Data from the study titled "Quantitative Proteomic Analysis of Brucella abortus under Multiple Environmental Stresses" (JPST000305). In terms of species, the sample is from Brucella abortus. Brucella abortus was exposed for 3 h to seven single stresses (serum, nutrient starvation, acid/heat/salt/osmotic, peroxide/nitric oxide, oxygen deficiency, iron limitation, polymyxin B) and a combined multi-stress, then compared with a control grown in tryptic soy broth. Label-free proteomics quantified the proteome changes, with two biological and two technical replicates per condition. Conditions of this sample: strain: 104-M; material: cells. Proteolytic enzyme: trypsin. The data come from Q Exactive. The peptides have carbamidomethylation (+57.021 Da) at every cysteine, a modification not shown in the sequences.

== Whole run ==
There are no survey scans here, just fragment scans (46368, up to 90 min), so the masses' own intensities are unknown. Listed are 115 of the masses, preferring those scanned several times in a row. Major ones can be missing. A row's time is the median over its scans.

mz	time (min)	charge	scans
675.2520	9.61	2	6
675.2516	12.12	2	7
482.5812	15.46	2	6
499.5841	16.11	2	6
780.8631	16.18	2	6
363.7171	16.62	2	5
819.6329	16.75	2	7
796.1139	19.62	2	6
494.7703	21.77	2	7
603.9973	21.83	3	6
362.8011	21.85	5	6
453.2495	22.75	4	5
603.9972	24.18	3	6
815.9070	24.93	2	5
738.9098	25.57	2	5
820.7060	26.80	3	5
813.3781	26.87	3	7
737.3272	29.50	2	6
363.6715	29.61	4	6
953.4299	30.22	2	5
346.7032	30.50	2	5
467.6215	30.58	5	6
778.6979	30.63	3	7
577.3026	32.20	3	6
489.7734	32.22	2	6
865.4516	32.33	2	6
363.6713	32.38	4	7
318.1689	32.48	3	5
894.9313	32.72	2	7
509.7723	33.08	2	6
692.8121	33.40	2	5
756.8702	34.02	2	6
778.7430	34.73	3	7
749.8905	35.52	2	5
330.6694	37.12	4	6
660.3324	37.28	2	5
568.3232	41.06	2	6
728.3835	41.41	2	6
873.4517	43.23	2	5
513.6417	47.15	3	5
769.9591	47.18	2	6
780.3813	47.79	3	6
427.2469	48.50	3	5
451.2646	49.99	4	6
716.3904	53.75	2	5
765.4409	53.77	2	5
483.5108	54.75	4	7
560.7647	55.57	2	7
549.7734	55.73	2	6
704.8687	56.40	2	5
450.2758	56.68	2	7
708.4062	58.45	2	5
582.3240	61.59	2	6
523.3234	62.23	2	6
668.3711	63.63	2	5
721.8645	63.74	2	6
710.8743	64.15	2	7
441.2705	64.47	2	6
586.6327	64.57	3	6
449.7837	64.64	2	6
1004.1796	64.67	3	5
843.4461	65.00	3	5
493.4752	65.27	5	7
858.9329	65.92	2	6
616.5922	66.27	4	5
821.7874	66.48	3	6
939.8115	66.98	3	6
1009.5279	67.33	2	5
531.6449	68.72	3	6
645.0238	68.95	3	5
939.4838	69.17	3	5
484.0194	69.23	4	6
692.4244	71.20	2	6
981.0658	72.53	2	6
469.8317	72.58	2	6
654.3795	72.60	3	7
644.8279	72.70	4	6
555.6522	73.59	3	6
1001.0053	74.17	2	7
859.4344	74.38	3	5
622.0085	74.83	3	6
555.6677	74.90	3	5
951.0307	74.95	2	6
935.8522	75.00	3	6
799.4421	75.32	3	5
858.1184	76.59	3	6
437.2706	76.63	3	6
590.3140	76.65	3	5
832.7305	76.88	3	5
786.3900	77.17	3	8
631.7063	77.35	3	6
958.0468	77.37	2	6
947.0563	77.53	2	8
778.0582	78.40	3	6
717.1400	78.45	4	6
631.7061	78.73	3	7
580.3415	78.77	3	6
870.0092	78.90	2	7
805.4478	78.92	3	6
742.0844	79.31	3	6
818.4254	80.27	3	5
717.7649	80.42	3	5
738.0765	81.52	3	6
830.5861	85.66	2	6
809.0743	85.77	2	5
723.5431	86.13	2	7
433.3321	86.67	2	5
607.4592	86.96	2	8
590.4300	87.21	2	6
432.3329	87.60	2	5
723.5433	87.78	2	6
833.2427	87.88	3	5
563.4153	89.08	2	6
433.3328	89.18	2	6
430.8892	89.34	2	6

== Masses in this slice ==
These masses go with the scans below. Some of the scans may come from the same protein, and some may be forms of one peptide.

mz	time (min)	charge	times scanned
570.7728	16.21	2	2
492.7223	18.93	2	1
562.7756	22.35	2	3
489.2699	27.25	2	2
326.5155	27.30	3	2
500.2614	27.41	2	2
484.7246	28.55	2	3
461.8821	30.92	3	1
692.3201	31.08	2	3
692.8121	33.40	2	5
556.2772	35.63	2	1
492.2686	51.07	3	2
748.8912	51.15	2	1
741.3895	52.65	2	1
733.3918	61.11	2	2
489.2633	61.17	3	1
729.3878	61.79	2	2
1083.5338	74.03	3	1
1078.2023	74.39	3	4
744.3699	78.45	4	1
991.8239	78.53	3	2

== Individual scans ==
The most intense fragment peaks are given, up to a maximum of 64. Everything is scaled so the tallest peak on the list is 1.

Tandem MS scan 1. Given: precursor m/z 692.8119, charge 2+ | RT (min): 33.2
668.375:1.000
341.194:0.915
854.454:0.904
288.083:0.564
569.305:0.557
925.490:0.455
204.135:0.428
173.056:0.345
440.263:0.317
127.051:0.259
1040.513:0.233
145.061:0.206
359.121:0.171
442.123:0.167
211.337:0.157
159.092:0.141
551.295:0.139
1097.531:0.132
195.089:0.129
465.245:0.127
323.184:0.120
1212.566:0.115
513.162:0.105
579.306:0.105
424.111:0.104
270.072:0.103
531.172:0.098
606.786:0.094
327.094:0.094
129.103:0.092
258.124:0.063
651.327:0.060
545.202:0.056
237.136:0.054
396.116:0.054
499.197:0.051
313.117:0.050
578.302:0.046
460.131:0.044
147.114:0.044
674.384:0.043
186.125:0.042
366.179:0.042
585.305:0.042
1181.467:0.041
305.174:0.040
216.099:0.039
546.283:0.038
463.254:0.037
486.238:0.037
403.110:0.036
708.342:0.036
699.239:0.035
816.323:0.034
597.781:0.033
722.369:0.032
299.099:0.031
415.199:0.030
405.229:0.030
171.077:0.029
First choice: GDN(+0.98)GDAWVEVHGK
Confidence in the match: confident, 99%
Also possible: none found
Assignments:
147.11  y1
204.14  y2
341.19  y3
440.26  y4
569.31  y5
668.38  y6
854.45  y7
925.49  y8
463.25  y8 2+
1040.51  y9
1097.53  y10
1212.57  y11
606.79  y11 2+
173.06  b2
288.08  b3
460.13  b5
531.17  b6
816.32  b8
129.10  y1-H2O
186.13  y2-H2O
323.18  y3-H2O
551.30  y5-H2O
597.78  y11-H2O 2+
270.07  b3-H2O
327.09  b4-H2O
442.12  b5-H2O
513.16  b6-H2O
699.24  b7-H2O
145.06  a2
195.09  int(HG)
237.14  int(VH)
258.12  int(AW)
359.12  int(N(+0.98)GDA)
366.18  int(EVH)
403.11  int(DN(+0.98)GD)
415.20  int(WVE)
465.25  int(VEVH)
486.24  int(AWVE)
159.09  imm. W

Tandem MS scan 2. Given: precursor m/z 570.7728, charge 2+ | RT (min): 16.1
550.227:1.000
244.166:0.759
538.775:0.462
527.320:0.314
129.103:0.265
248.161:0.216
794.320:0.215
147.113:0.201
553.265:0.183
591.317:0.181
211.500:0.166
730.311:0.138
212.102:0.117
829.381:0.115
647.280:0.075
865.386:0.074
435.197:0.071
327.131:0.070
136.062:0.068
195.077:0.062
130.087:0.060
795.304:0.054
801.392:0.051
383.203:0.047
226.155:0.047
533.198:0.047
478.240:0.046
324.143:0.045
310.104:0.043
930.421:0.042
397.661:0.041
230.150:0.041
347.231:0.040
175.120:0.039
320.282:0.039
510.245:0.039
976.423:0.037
First choice: RYDDPM(+15.99)VTK
Confidence in the match: confident, 99%
Also possible: none found
Assignments:
147.11  y1
248.16  y2
347.23  y3
591.32  y5
435.20  b3
550.23  b4
647.28  b5
324.14  b5 2+
794.32  b6
397.66  b6 2+
129.10  y1-H2O
130.09  y1-NH3
230.15  y2-H2O
527.32  y5-CH4SO
533.20  b4-NH3
829.38  b7-CH4SO
976.42  b8-H2O
538.78  p-CH4SO 2+

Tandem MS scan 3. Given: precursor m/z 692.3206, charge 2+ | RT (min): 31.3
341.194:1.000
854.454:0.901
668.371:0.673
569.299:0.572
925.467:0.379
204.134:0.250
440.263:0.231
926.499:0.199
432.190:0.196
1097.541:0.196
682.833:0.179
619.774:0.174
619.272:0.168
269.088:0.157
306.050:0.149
Compared with scan 1, the neutral mass is about 0.98 Da lighter. Shared peaks include scan 1's y2, y3, y4, y5, y6, y7 and y10.
First choice: GDNGDAWVEVHGK
Confidence in the match: confident, 99%
Also possible: none found
Assignments:
204.13  y2
341.19  y3
440.26  y4
569.30  y5
668.37  y6
854.45  y7
1097.54  y10
619.27  b12 2+
269.09  b3-H2O
619.77  b12 2+ isotope

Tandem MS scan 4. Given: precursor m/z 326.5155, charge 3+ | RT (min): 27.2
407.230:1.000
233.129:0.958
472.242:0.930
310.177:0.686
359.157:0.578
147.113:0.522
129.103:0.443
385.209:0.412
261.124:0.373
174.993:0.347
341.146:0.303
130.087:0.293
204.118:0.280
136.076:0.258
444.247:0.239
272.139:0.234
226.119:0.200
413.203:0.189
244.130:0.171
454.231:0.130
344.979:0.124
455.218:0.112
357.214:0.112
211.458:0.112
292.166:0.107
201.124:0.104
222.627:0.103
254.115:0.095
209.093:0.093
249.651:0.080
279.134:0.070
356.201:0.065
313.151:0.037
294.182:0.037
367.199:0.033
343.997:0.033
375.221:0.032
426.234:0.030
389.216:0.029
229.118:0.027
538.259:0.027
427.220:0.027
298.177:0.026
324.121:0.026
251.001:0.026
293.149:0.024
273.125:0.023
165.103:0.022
First choice: DKDLVPYK
Confidence in the match: confident, 99%
Also possible: none found
Assignments:
147.11  y1
310.18  y2
407.23  y3
204.12  y3 2+
244.13  b2
359.16  b3
472.24  b4
129.10  y1-H2O
130.09  y1-NH3
292.17  y2-H2O
293.15  y2-NH3
226.12  b2-H2O
341.15  b3-H2O
454.23  b4-H2O
455.22  b4-NH3
444.25  a4
201.12  int(DL-CO)
229.12  int(DL)
233.13  int(PY-CO)
261.12  int(PY)
357.21  int(KDL)
136.08  imm. Y

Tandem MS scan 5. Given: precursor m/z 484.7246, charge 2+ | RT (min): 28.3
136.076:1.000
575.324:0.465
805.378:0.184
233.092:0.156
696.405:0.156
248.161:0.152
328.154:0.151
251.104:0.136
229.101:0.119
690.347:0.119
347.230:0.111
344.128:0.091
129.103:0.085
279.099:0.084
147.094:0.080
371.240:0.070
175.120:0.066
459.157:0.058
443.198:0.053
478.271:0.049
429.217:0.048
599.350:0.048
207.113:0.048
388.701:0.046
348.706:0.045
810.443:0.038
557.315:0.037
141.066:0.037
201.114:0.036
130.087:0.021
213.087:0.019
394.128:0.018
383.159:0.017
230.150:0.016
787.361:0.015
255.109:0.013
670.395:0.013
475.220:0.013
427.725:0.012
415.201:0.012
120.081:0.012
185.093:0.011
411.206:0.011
First choice: YDDPMVTK
Confidence in the match: confident, 99%
Also possible: none found
Assignments:
248.16  y2
347.23  y3
478.27  y4
575.32  y5
690.35  y6
805.38  y7
279.10  b2
394.13  b3
129.10  y1-H2O
130.09  y1-NH3
230.15  y2-H2O
557.32  y5-H2O
787.36  y7-H2O
251.10  a2
185.09  int(DP-CO)
213.09  int(DP)
229.10  int(PM)
344.13  int(DPM)
429.22  int(PMVT)
443.20  int(DPMV)
459.16  int(DDPM)
136.08  imm. Y

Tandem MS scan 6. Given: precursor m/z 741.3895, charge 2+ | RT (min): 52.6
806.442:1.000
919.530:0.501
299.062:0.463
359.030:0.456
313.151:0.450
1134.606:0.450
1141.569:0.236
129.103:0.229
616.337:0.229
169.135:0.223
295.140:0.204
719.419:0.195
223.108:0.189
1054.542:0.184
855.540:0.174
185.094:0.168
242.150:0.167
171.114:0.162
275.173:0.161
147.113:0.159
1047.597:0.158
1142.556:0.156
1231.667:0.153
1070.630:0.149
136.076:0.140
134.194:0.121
First choice: YSPSQISAM(+15.99)ILQK
Confidence in the match: confident, 99%
Also possible: none found
Assignments:
147.11  y1
275.17  y2
719.42  y6
806.44  y7
919.53  y8
1047.60  y9
1134.61  y10
1231.67  y11
616.34  y11 2+
129.10  y1-H2O
223.11  a2
185.09  int(SP)
242.15  int(QI)
295.14  int(PSQ-H2O)
313.15  int(PSQ)
136.08  imm. Y

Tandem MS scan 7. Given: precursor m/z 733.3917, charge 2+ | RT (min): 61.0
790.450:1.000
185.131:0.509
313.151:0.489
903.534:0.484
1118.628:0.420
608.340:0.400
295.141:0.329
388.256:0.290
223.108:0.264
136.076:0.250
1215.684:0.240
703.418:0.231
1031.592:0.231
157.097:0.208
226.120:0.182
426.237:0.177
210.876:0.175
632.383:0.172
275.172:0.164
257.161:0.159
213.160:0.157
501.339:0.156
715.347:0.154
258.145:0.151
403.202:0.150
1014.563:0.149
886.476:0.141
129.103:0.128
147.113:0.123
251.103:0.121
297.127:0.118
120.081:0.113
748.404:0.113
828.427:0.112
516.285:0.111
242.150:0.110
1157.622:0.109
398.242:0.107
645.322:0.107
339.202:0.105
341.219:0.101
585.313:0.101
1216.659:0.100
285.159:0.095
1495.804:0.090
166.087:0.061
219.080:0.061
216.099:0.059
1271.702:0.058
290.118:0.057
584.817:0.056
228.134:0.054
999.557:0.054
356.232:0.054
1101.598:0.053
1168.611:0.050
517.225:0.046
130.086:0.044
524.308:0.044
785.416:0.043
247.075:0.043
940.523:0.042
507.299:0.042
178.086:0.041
Relative to scan 6, the neutral mass is about 16.00 Da lighter. The peaks in common include scan 6's y1 and y2. Shifted by that mass: that scan's y6 to 703.42, y7 to 790.45, y8 to 903.53, y9 to 1031.59, y10 to 1118.63.
First choice: YSPSQISAMILQK
Confidence in the match: confident, 99%
Also possible: none found
Assignments:
147.11  y1
275.17  y2
388.26  y3
501.34  y4
632.38  y5
703.42  y6
790.45  y7
903.53  y8
1031.59  y9
1118.63  y10
1215.68  y11
608.34  y11 2+
251.10  b2
129.10  y1-H2O
130.09  y1-NH3
257.16  y2-H2O
258.15  y2-NH3
1014.56  y9-NH3
507.30  y9-H2O 2+
1101.60  y10-NH3
223.11  a2
216.10  int(SQ)
242.15  int(QI)
290.12  int(SAM)
295.14  int(PSQ-H2O)
313.15  int(PSQ)
403.20  int(ISAM)
426.24  int(PSQI)
136.08  imm. Y

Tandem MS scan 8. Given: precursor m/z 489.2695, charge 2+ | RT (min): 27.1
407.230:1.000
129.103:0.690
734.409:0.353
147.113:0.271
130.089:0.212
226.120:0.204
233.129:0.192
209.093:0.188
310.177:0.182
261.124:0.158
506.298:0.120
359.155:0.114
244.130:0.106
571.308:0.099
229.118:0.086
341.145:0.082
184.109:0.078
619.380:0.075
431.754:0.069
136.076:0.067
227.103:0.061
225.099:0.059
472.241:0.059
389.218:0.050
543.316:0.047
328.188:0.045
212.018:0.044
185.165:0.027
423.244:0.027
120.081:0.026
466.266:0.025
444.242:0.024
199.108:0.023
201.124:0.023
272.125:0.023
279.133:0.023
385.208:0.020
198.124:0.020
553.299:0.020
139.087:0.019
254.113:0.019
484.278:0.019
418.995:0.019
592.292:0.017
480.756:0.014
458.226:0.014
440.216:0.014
Same neutral mass as scan 4, in a different charge state and at about the same time. The peaks in common include that scan's b2, b3, b4, y1, y2 and y3.
First choice: DKDLVPYK
Confidence in the match: confident, 99%
Also possible: none found
Assignments:
147.11  y1
310.18  y2
407.23  y3
506.30  y4
619.38  y5
734.41  y6
431.75  y7 2+
244.13  b2
359.16  b3
472.24  b4
571.31  b5
129.10  y1-H2O
389.22  y3-H2O
423.24  y7-NH3 2+
226.12  b2-H2O
227.10  b2-NH3
341.15  b3-H2O
553.30  b5-H2O
543.32  a5
480.76  p-NH3 2+
201.12  int(DL-CO)
229.12  int(DL)
233.13  int(PY-CO)
261.12  int(PY)
328.19  int(DLV)
136.08  imm. Y

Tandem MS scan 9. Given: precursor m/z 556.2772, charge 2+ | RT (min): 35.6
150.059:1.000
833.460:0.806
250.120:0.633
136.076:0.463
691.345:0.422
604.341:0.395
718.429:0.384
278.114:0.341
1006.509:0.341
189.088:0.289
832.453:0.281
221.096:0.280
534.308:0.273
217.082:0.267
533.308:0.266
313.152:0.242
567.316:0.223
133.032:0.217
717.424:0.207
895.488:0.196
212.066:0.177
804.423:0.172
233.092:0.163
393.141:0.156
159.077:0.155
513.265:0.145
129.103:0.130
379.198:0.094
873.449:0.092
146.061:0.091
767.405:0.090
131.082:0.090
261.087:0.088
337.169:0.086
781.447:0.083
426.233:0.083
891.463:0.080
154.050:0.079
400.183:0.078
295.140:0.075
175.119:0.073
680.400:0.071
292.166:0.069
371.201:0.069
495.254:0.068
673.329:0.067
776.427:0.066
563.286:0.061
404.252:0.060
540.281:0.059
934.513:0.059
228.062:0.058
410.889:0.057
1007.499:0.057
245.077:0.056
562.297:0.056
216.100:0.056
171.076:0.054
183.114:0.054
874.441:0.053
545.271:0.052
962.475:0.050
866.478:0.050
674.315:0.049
First choice: KYSPSQISAM
Confidence in the match: confident, 99%
Also possible: none found
Assignments:
150.06  y1
221.10  y2
292.17  b2
379.20  b3
563.29  b5
691.35  b6
804.42  b7
891.46  b8
545.27  b5-H2O
673.33  b6-H2O
674.32  b6-NH3
337.17  b6-H2O 2+
873.45  b8-H2O
874.44  b8-NH3
776.43  a7
295.14  int(PSQ-H2O)
313.15  int(PSQ)
400.18  int(SPSQ)
426.23  int(PSQI)
513.27  int(PSQIS)
136.08  imm. Y

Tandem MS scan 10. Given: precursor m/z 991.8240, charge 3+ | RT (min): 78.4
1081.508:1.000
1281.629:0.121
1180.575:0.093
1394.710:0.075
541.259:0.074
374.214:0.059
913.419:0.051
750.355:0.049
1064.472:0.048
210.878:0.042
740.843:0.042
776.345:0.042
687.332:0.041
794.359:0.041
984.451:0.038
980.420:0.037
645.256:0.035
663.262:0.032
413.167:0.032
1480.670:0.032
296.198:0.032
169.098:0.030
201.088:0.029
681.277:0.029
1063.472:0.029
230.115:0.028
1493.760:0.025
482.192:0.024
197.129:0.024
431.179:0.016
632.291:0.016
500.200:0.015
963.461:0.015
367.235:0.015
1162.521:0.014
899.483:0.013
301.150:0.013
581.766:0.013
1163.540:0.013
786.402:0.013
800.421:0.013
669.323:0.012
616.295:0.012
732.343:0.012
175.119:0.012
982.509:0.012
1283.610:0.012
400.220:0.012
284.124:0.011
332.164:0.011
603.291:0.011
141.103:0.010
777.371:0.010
First choice: ETAESYLGETVTQAVITVPAYFNDAQR
Confidence in the match: confident, 99%
Also possible: none found
Assignments:
175.12  y1
374.21  y3
603.29  y5
750.36  y6
913.42  y7
984.45  y8
1081.51  y9
541.26  y9 2+
1180.58  y10
1281.63  y11
1394.71  y12
1493.76  y13
431.18  b4
681.28  b6
794.36  b7
980.42  b9
1480.67  b14
732.34  y6-H2O
1064.47  y9-NH3
1163.54  y10-NH3
284.12  b3-H2O
413.17  b4-H2O
500.20  b5-H2O
663.26  b6-H2O
776.35  b7-H2O
1063.47  b10-H2O
1162.52  b11-H2O
141.10  int(PA-CO)
169.10  int(PA)
197.13  int(VP)
201.09  int(AE)
230.12  int(TQ)
301.15  int(TQA)
332.16  int(PAY)
400.22  int(VTQA)

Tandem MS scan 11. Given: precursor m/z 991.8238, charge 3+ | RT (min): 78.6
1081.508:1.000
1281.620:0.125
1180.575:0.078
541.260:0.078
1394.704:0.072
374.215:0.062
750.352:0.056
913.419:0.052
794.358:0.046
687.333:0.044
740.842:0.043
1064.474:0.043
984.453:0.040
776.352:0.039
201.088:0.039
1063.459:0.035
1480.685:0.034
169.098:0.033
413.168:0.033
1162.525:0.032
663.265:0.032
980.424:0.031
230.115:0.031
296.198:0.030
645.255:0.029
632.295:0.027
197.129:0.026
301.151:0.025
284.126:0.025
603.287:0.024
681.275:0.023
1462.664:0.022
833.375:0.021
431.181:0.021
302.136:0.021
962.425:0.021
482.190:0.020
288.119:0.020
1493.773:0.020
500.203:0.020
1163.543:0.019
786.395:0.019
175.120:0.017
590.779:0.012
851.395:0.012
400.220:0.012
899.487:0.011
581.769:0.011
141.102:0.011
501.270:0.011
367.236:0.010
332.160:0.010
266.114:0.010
Same precursor as scan 10 and at about the same time. Recurring here: that scan's y7, y8, y9, y9 2+, y10, y11, y12 and y13.
First choice: ETAESYLGETVTQAVITVPAYFNDAQR
Confidence in the match: confident, 99%
Also possible: none found
Assignments:
175.12  y1
374.22  y3
603.29  y5
750.35  y6
913.42  y7
984.45  y8
1081.51  y9
541.26  y9 2+
1180.58  y10
1281.62  y11
1394.70  y12
1493.77  y13
302.14  b3
431.18  b4
681.28  b6
794.36  b7
980.42  b9
1480.69  b14
1064.47  y9-NH3
1163.54  y10-NH3
284.13  b3-H2O
413.17  b4-H2O
500.20  b5-H2O
663.27  b6-H2O
776.35  b7-H2O
833.38  b8-H2O
962.43  b9-H2O
1063.46  b10-H2O
1162.53  b11-H2O
1462.66  b14-H2O
141.10  int(PA-CO)
169.10  int(PA)
197.13  int(VP)
201.09  int(AE)
230.12  int(TQ)
288.12  int(AES)
301.15  int(TQA)
332.16  int(PAY)
400.22  int(VTQA)

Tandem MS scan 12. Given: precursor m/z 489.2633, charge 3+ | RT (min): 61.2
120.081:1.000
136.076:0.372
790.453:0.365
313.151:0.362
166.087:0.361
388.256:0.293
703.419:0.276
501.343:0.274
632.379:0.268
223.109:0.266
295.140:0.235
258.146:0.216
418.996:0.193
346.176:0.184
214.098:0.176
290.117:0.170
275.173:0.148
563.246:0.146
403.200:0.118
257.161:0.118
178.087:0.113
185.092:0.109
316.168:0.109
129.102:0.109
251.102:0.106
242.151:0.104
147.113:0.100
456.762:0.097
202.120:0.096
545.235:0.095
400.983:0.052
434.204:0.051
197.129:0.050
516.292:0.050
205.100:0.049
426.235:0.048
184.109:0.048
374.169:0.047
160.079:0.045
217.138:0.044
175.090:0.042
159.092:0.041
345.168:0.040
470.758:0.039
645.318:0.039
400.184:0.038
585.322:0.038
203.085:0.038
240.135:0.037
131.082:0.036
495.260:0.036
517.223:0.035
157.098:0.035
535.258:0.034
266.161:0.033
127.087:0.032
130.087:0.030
The same neutral mass as scan 7, in a different charge state and at about the same time. The peaks in common include that scan's b2, y1, y2, y3, y4, y5, y6 and y7.
First choice: YSPSQISAMILQK
Confidence in the match: confident, 99%
Also possible: none found
Assignments:
147.11  y1
275.17  y2
388.26  y3
501.34  y4
632.38  y5
703.42  y6
790.45  y7
516.29  y9 2+
251.10  b2
563.25  b5
129.10  y1-H2O
130.09  y1-NH3
257.16  y2-H2O
258.15  y2-NH3
545.24  b5-H2O
223.11  a2
290.12  int(SAM)
295.14  int(PSQ-H2O)
313.15  int(PSQ)
316.17  int(AMI)
400.18  int(SPSQ)
403.20  int(ISAM)
426.24  int(PSQI)
136.08  imm. Y

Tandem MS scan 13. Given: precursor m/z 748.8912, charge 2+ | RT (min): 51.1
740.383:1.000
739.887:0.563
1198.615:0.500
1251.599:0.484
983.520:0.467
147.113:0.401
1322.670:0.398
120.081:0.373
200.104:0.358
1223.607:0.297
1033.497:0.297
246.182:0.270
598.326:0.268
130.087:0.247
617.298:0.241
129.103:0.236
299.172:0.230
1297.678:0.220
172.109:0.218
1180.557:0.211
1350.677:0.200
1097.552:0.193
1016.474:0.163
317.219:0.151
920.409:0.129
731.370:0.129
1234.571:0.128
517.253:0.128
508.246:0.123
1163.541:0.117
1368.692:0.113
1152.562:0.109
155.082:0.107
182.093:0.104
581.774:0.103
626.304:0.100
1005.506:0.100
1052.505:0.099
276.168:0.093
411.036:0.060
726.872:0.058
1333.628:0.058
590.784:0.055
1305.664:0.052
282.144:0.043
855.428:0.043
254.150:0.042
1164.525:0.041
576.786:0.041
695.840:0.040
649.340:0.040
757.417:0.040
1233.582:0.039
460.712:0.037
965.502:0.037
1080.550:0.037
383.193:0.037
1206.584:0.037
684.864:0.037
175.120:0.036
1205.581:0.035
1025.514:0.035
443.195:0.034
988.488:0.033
First choice: QAVTNPEGTLFAVK and a sodium ion in place of a proton (+21.982 Da), position not fixed by the fragments
Confidence in the match: fairly confident, 90%
Also possible: none found
Assignments:
147.11  y1
246.18  y2
317.22  y3
983.52  y9
1097.55  y10
1198.62  y11
1297.68  y12
649.34  y12 2+
684.86  y13 2+
200.10  b2
299.17  b3
920.41  b9
1033.50  b10
1180.56  b11
1251.60  b12
1350.68  b13
129.10  y1-H2O
130.09  y1-NH3
965.50  y9-H2O
182.09  b2-H2O
282.14  b3-NH3
383.19  b4-NH3
1016.47  b10-NH3
1163.54  b11-NH3
1233.58  b12-H2O
1234.57  b12-NH3
1333.63  b13-NH3
172.11  a2
1005.51  a10
1152.56  a11
1223.61  a12
1322.67  a13
739.89  p-H2O 2+
740.38  p-NH3 2+
120.08  imm. F

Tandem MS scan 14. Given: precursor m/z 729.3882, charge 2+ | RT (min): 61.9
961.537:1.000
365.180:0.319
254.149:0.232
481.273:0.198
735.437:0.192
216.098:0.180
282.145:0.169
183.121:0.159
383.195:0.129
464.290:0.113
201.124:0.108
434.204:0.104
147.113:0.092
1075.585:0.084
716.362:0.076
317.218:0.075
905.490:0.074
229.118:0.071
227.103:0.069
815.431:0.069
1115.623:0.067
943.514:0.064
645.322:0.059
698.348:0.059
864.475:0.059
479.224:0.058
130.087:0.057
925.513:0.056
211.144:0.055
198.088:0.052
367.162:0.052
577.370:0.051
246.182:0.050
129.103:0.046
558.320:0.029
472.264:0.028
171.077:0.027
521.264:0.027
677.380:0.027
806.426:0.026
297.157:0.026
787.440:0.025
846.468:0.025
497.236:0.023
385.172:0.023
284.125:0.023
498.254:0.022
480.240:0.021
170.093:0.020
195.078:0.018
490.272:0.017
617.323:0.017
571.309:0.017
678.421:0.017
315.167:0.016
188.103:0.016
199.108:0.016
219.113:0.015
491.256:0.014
Against scan 13, the neutral mass is about 39.01 Da lighter. The peaks in common include scan 13's y1, y2 and y3.
First choice: (-17.03)-QAVTNPEGTLFAVK
Confidence in the match: confident, 99%
Also possible: none found
Assignments:
147.11  y1
246.18  y2
317.22  y3
464.29  y4
577.37  y5
678.42  y6
735.44  y7
864.48  y8
961.54  y9
481.27  y9 2+
1075.59  y10
282.15  b3
383.20  b4
497.24  b5
129.10  y1-H2O
130.09  y1-NH3
846.47  y8-H2O
943.51  y9-H2O
472.26  y9-H2O 2+
365.18  b4-H2O
479.22  b5-H2O
254.15  a3
188.10  int(TN-CO)
198.09  int(TN-H2O)
199.11  int(PE-CO)
201.12  int(VT)
216.10  int(TN)
219.11  int(FA)
227.10  int(PE)
284.13  int(PEG)
297.16  int(VTN-H2O)
315.17  int(VTN)
385.17  int(PEGT)
498.25  int(PEGTL)
645.32  int(PEGTLF)

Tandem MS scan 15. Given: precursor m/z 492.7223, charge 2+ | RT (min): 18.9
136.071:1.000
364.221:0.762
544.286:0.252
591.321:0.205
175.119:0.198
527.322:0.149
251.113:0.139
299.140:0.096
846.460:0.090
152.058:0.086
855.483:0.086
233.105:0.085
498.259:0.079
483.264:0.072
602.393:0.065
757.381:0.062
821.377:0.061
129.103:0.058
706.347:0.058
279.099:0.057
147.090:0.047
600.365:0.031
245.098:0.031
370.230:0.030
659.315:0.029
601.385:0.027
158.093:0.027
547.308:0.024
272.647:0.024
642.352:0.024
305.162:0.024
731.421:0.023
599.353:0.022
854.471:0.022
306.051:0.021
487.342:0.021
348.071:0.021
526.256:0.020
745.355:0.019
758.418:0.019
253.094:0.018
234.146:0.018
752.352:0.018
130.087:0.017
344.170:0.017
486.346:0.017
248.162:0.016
Relative to scan 5, this peptide measures about 16.00 Da heavier. Shared peaks include that scan's b2 and y2. Shifted by that mass: scan 5's y5 to 591.32, y6 to 706.35, y7 to 821.38.
First choice: YDDPM(+15.99)VTK
Confidence in the match: fairly confident, 90%
Also possible: none found
Assignments:
248.16  y2
591.32  y5
706.35  y6
821.38  y7
279.10  b2
129.10  y1-H2O
130.09  y1-NH3
527.32  y5-CH4SO
642.35  y6-CH4SO
757.38  y7-CH4SO

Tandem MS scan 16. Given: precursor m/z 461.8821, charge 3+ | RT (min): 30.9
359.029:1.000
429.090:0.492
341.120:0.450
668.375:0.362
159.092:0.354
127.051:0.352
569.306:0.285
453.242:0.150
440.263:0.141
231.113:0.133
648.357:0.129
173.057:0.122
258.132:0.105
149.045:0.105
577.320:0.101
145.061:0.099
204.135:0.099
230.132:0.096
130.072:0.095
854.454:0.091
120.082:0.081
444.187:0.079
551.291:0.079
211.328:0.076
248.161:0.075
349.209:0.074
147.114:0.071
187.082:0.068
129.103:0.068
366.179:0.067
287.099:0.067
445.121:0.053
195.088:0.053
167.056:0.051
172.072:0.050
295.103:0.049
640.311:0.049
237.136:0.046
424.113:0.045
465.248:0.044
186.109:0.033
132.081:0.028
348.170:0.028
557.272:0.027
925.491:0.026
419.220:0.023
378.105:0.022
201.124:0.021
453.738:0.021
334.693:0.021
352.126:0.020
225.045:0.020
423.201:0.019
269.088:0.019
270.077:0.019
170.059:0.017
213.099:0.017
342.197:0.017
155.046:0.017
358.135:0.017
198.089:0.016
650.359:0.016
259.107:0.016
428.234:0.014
The same neutral mass as scan 3, at another charge and at about the same time. The peaks in common include scan 3's y2, y4, y5, y6 and y7.
First choice: GDNGDAWVEVHGK
Confidence in the match: confident, 99%
Also possible: none found
Assignments:
147.11  y1
204.14  y2
440.26  y4
569.31  y5
668.38  y6
334.69  y6 2+
854.45  y7
925.49  y8
173.06  b2
287.10  b3
129.10  y1-H2O
551.29  y5-H2O
650.36  y6-H2O
419.22  y7-NH3 2+
155.05  b2-H2O
269.09  b3-H2O
145.06  a2
259.11  a3
348.17  int(EVH-H2O)
358.14  int(NGDA)
366.18  int(EVH)
423.20  int(EVHG)
465.25  int(VEVH)
159.09  imm. W

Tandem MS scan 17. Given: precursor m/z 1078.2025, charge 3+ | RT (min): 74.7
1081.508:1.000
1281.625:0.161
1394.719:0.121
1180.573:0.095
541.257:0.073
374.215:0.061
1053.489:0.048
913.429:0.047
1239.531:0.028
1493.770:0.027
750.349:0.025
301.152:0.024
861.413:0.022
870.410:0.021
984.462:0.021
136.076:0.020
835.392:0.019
Compared with scan 10, the neutral mass is about 259.14 Da heavier. Recurring here: that scan's y7, y8, y9, y9 2+, y10, y11, y12 and y13. Shifted by that mass: scan 10's b7 to 1053.49 (b9 here).
First choice: MKETAESYLGETVTQAVITVPAYFNDAQR
Confidence in the match: fairly confident, 90%
Also possible: none found
Assignments:
374.22  y3
750.35  y6
913.43  y7
984.46  y8
1081.51  y9
541.26  y9 2+
1180.57  y10
1281.63  y11
1394.72  y12
1493.77  y13
1053.49  b9
870.41  b16 2+
861.41  b16-H2O 2+
301.15  int(TQA)
136.08  imm. Y

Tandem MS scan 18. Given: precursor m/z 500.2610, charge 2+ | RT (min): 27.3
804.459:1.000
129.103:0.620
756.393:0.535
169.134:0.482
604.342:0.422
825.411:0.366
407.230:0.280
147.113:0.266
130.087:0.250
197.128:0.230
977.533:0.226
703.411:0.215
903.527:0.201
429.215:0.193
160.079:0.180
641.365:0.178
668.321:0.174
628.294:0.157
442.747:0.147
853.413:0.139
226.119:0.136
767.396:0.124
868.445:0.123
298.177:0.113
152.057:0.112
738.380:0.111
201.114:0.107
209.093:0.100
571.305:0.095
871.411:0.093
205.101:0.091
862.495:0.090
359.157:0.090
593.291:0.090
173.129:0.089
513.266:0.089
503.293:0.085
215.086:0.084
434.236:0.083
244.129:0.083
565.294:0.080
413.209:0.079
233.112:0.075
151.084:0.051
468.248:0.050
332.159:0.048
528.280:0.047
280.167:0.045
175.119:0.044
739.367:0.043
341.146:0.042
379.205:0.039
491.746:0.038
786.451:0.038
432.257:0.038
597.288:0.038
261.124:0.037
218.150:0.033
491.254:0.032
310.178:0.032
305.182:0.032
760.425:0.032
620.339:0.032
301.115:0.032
First choice: unknown

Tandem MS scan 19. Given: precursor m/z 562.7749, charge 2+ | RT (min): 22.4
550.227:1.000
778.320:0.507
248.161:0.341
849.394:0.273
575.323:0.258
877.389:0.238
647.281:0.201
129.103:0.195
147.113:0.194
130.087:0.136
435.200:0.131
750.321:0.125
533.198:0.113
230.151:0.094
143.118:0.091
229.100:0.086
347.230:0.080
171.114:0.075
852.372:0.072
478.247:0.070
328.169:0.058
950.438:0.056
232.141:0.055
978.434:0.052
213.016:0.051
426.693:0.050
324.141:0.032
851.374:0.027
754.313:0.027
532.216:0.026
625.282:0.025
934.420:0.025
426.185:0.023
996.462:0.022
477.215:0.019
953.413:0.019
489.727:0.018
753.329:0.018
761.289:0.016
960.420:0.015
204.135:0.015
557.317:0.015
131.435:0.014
Relative to scan 2, the neutral mass is about 16.00 Da lighter. The peaks in common include that scan's b3, b4, b5, b5 2+, y1, y2 and y3. Shifted by that mass: that scan's b6 to 778.32, y5 to 575.32.
First choice: RYDDPMVTK
Confidence in the match: confident, 99%
Also possible: none found
Assignments:
147.11  y1
248.16  y2
347.23  y3
575.32  y5
435.20  b3
550.23  b4
647.28  b5
324.14  b5 2+
778.32  b6
877.39  b7
978.43  b8
489.73  b8 2+
129.10  y1-H2O
130.09  y1-NH3
230.15  y2-H2O
557.32  y5-H2O
950.44  y8-H2O
532.22  b4-H2O
533.20  b4-NH3
761.29  b6-NH3
960.42  b8-H2O
750.32  a6
849.39  a7
229.10  int(PM)
328.17  int(PMV)

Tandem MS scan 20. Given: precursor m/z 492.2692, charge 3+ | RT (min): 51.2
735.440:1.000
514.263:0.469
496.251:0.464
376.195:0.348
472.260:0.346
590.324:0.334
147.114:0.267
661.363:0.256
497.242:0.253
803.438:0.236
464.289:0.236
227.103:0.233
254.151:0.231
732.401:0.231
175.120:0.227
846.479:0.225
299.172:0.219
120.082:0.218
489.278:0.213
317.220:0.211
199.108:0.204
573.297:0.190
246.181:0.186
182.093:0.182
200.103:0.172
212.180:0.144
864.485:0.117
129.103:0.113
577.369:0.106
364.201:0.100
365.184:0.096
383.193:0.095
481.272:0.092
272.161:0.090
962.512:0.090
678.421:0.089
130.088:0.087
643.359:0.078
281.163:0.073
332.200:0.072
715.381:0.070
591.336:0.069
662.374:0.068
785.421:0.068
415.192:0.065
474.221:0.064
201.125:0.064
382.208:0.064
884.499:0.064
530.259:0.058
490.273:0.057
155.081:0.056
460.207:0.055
Relative to scan 14, the neutral mass is about 17.02 Da heavier. The peaks in common include scan 14's y2, y3, y4, y5, y6, y7, y8 and y9 2+. Moved by the same mass: that scan's b3 to 299.17, b5 to 514.26.
First choice: QAVTNPEGTLFAVK
Confidence in the match: confident, 99%
Also possible: none found
Assignments:
147.11  y1
246.18  y2
317.22  y3
464.29  y4
577.37  y5
678.42  y6
735.44  y7
864.49  y8
481.27  y9 2+
200.10  b2
299.17  b3
514.26  b5
129.10  y1-H2O
130.09  y1-NH3
846.48  y8-H2O
182.09  b2-H2O
281.16  b3-H2O
382.21  b4-H2O
383.19  b4-NH3
496.25  b5-H2O
497.24  b5-NH3
199.11  int(PE-CO)
201.13  int(VT)
227.10  int(PE)
254.15  int(AVT-H2O)
272.16  int(AVT)
332.20  int(LFA)
120.08  imm. F
Probably mixed in: VSDSALVAAATLSNR, 3+, precursor 492.27. Ions: y1 175.12, y3 376.20, b5 460.21, y4 489.28, y5 590.32, y6 661.36, y7 732.40, y8 803.44

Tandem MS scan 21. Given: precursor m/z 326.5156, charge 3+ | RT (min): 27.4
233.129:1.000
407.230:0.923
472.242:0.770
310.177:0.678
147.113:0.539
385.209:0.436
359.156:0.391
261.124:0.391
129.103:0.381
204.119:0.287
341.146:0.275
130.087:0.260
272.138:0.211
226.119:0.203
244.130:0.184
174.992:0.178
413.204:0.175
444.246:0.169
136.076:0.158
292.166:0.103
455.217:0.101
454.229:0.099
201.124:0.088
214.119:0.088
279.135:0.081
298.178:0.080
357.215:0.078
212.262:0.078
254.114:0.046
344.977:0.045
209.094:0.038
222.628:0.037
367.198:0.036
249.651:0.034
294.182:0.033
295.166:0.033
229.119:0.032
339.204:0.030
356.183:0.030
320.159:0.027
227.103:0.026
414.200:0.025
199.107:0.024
The same precursor as scan 4 and at about the same time. Shared peaks include scan 4's b2, b3, b4, y1, y2, y3 and y3 2+.
First choice: DKDLVPYK
Confidence in the match: confident, 99%
Also possible: none found
Assignments:
147.11  y1
310.18  y2
407.23  y3
204.12  y3 2+
244.13  b2
359.16  b3
472.24  b4
129.10  y1-H2O
130.09  y1-NH3
292.17  y2-H2O
226.12  b2-H2O
227.10  b2-NH3
341.15  b3-H2O
454.23  b4-H2O
455.22  b4-NH3
444.25  a4
201.12  int(DL-CO)
229.12  int(DL)
233.13  int(PY-CO)
261.12  int(PY)
357.22  int(KDL)
136.08  imm. Y

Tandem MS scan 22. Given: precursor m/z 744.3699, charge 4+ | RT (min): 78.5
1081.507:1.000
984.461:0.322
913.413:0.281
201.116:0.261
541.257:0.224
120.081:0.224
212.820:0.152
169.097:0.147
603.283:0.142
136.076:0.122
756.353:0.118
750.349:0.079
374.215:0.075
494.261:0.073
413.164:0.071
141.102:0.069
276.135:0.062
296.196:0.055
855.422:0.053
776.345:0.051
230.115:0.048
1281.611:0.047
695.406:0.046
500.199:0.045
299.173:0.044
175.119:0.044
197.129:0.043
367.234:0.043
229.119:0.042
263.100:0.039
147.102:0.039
First choice: ETAESYLGETVTQAVITVPAYFNDAQR at M+1
Confidence in the match: fairly confident, 90%
Also possible: none found
Assignments:
175.12  y1
374.22  y3
603.28  y5
750.35  y6
913.41  y7
984.46  y8
1081.51  y9
541.26  y9 2+
1281.61  y11
413.16  b4-H2O
500.20  b5-H2O
776.35  b7-H2O
141.10  int(PA-CO)
169.10  int(PA)
197.13  int(VP)
230.12  int(TQ)
299.17  int(QAV)
120.08  imm. F
136.08  imm. Y

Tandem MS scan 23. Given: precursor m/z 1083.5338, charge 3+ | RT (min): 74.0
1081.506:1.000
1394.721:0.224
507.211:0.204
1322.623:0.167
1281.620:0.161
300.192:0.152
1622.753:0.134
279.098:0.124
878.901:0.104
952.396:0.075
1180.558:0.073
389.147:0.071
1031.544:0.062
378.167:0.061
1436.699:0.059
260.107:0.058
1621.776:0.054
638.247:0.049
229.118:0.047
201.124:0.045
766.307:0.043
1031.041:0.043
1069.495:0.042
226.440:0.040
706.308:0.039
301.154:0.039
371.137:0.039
Against scan 17, the neutral mass is about 15.99 Da heavier. Shared peaks include that scan's y9, y10, y11 and y12. Moved by the same mass: that scan's b9 to 1069.50.
First choice: M(+15.99)KETAESYLGETVTQAVITVPAYFNDAQR
Confidence in the match: tentative, 60%
Also possible: none found
Assignments:
1081.51  y9
1180.56  y10
1281.62  y11
1394.72  y12
706.31  b6
1069.50  b9
201.12  int(TV)

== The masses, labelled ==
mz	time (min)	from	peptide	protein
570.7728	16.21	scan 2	RYDDPM(+15.99)VTK	dnaK
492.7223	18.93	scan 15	YDDPM(+15.99)VTK	dnaK
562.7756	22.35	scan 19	RYDDPMVTK	dnaK
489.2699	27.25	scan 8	DKDLVPYK	dnaK
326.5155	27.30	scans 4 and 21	DKDLVPYK	dnaK
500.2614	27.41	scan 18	no label	-
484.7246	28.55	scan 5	YDDPMVTK	dnaK
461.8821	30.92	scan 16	GDNGDAWVEVHGK	dnaK
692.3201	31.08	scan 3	GDNGDAWVEVHGK	dnaK
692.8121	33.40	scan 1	GDN(+0.98)GDAWVEVHGK	dnaK
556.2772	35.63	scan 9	KYSPSQISAM	dnaK
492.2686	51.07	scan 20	QAVTNPEGTLFAVK	dnaK
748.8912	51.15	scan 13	QAVTNPEGTLFAVK with a sodium ion in place of a proton (+21.982 Da); the site is not settled	dnaK
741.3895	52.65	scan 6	YSPSQISAM(+15.99)ILQK	dnaK
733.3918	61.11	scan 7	YSPSQISAMILQK	dnaK
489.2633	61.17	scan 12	YSPSQISAMILQK	dnaK
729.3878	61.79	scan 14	(-17.03)-QAVTNPEGTLFAVK	dnaK
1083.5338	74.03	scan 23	M(+15.99)KETAESYLGETVTQAVITVPAYFNDAQR (uncertain)	dnaK, if the peptide is right
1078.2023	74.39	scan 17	MKETAESYLGETVTQAVITVPAYFNDAQR	dnaK
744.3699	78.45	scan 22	ETAESYLGETVTQAVITVPAYFNDAQR at M+1	dnaK
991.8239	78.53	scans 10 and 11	ETAESYLGETVTQAVITVPAYFNDAQR	dnaK

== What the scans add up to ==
- Scans 1, 2, 3, 4, 5, 6, 7, 8, 9, 10, 11, 12, 13, 14, 15, 16, 17, 19, 20, 21 and 22: 9 peptides of Chaperone protein DnaK (dnaK, Q57AD7). These scans cover residues 57-70, 76-92 and 96-151 of its 637 residues. Scan 23 may belong here too.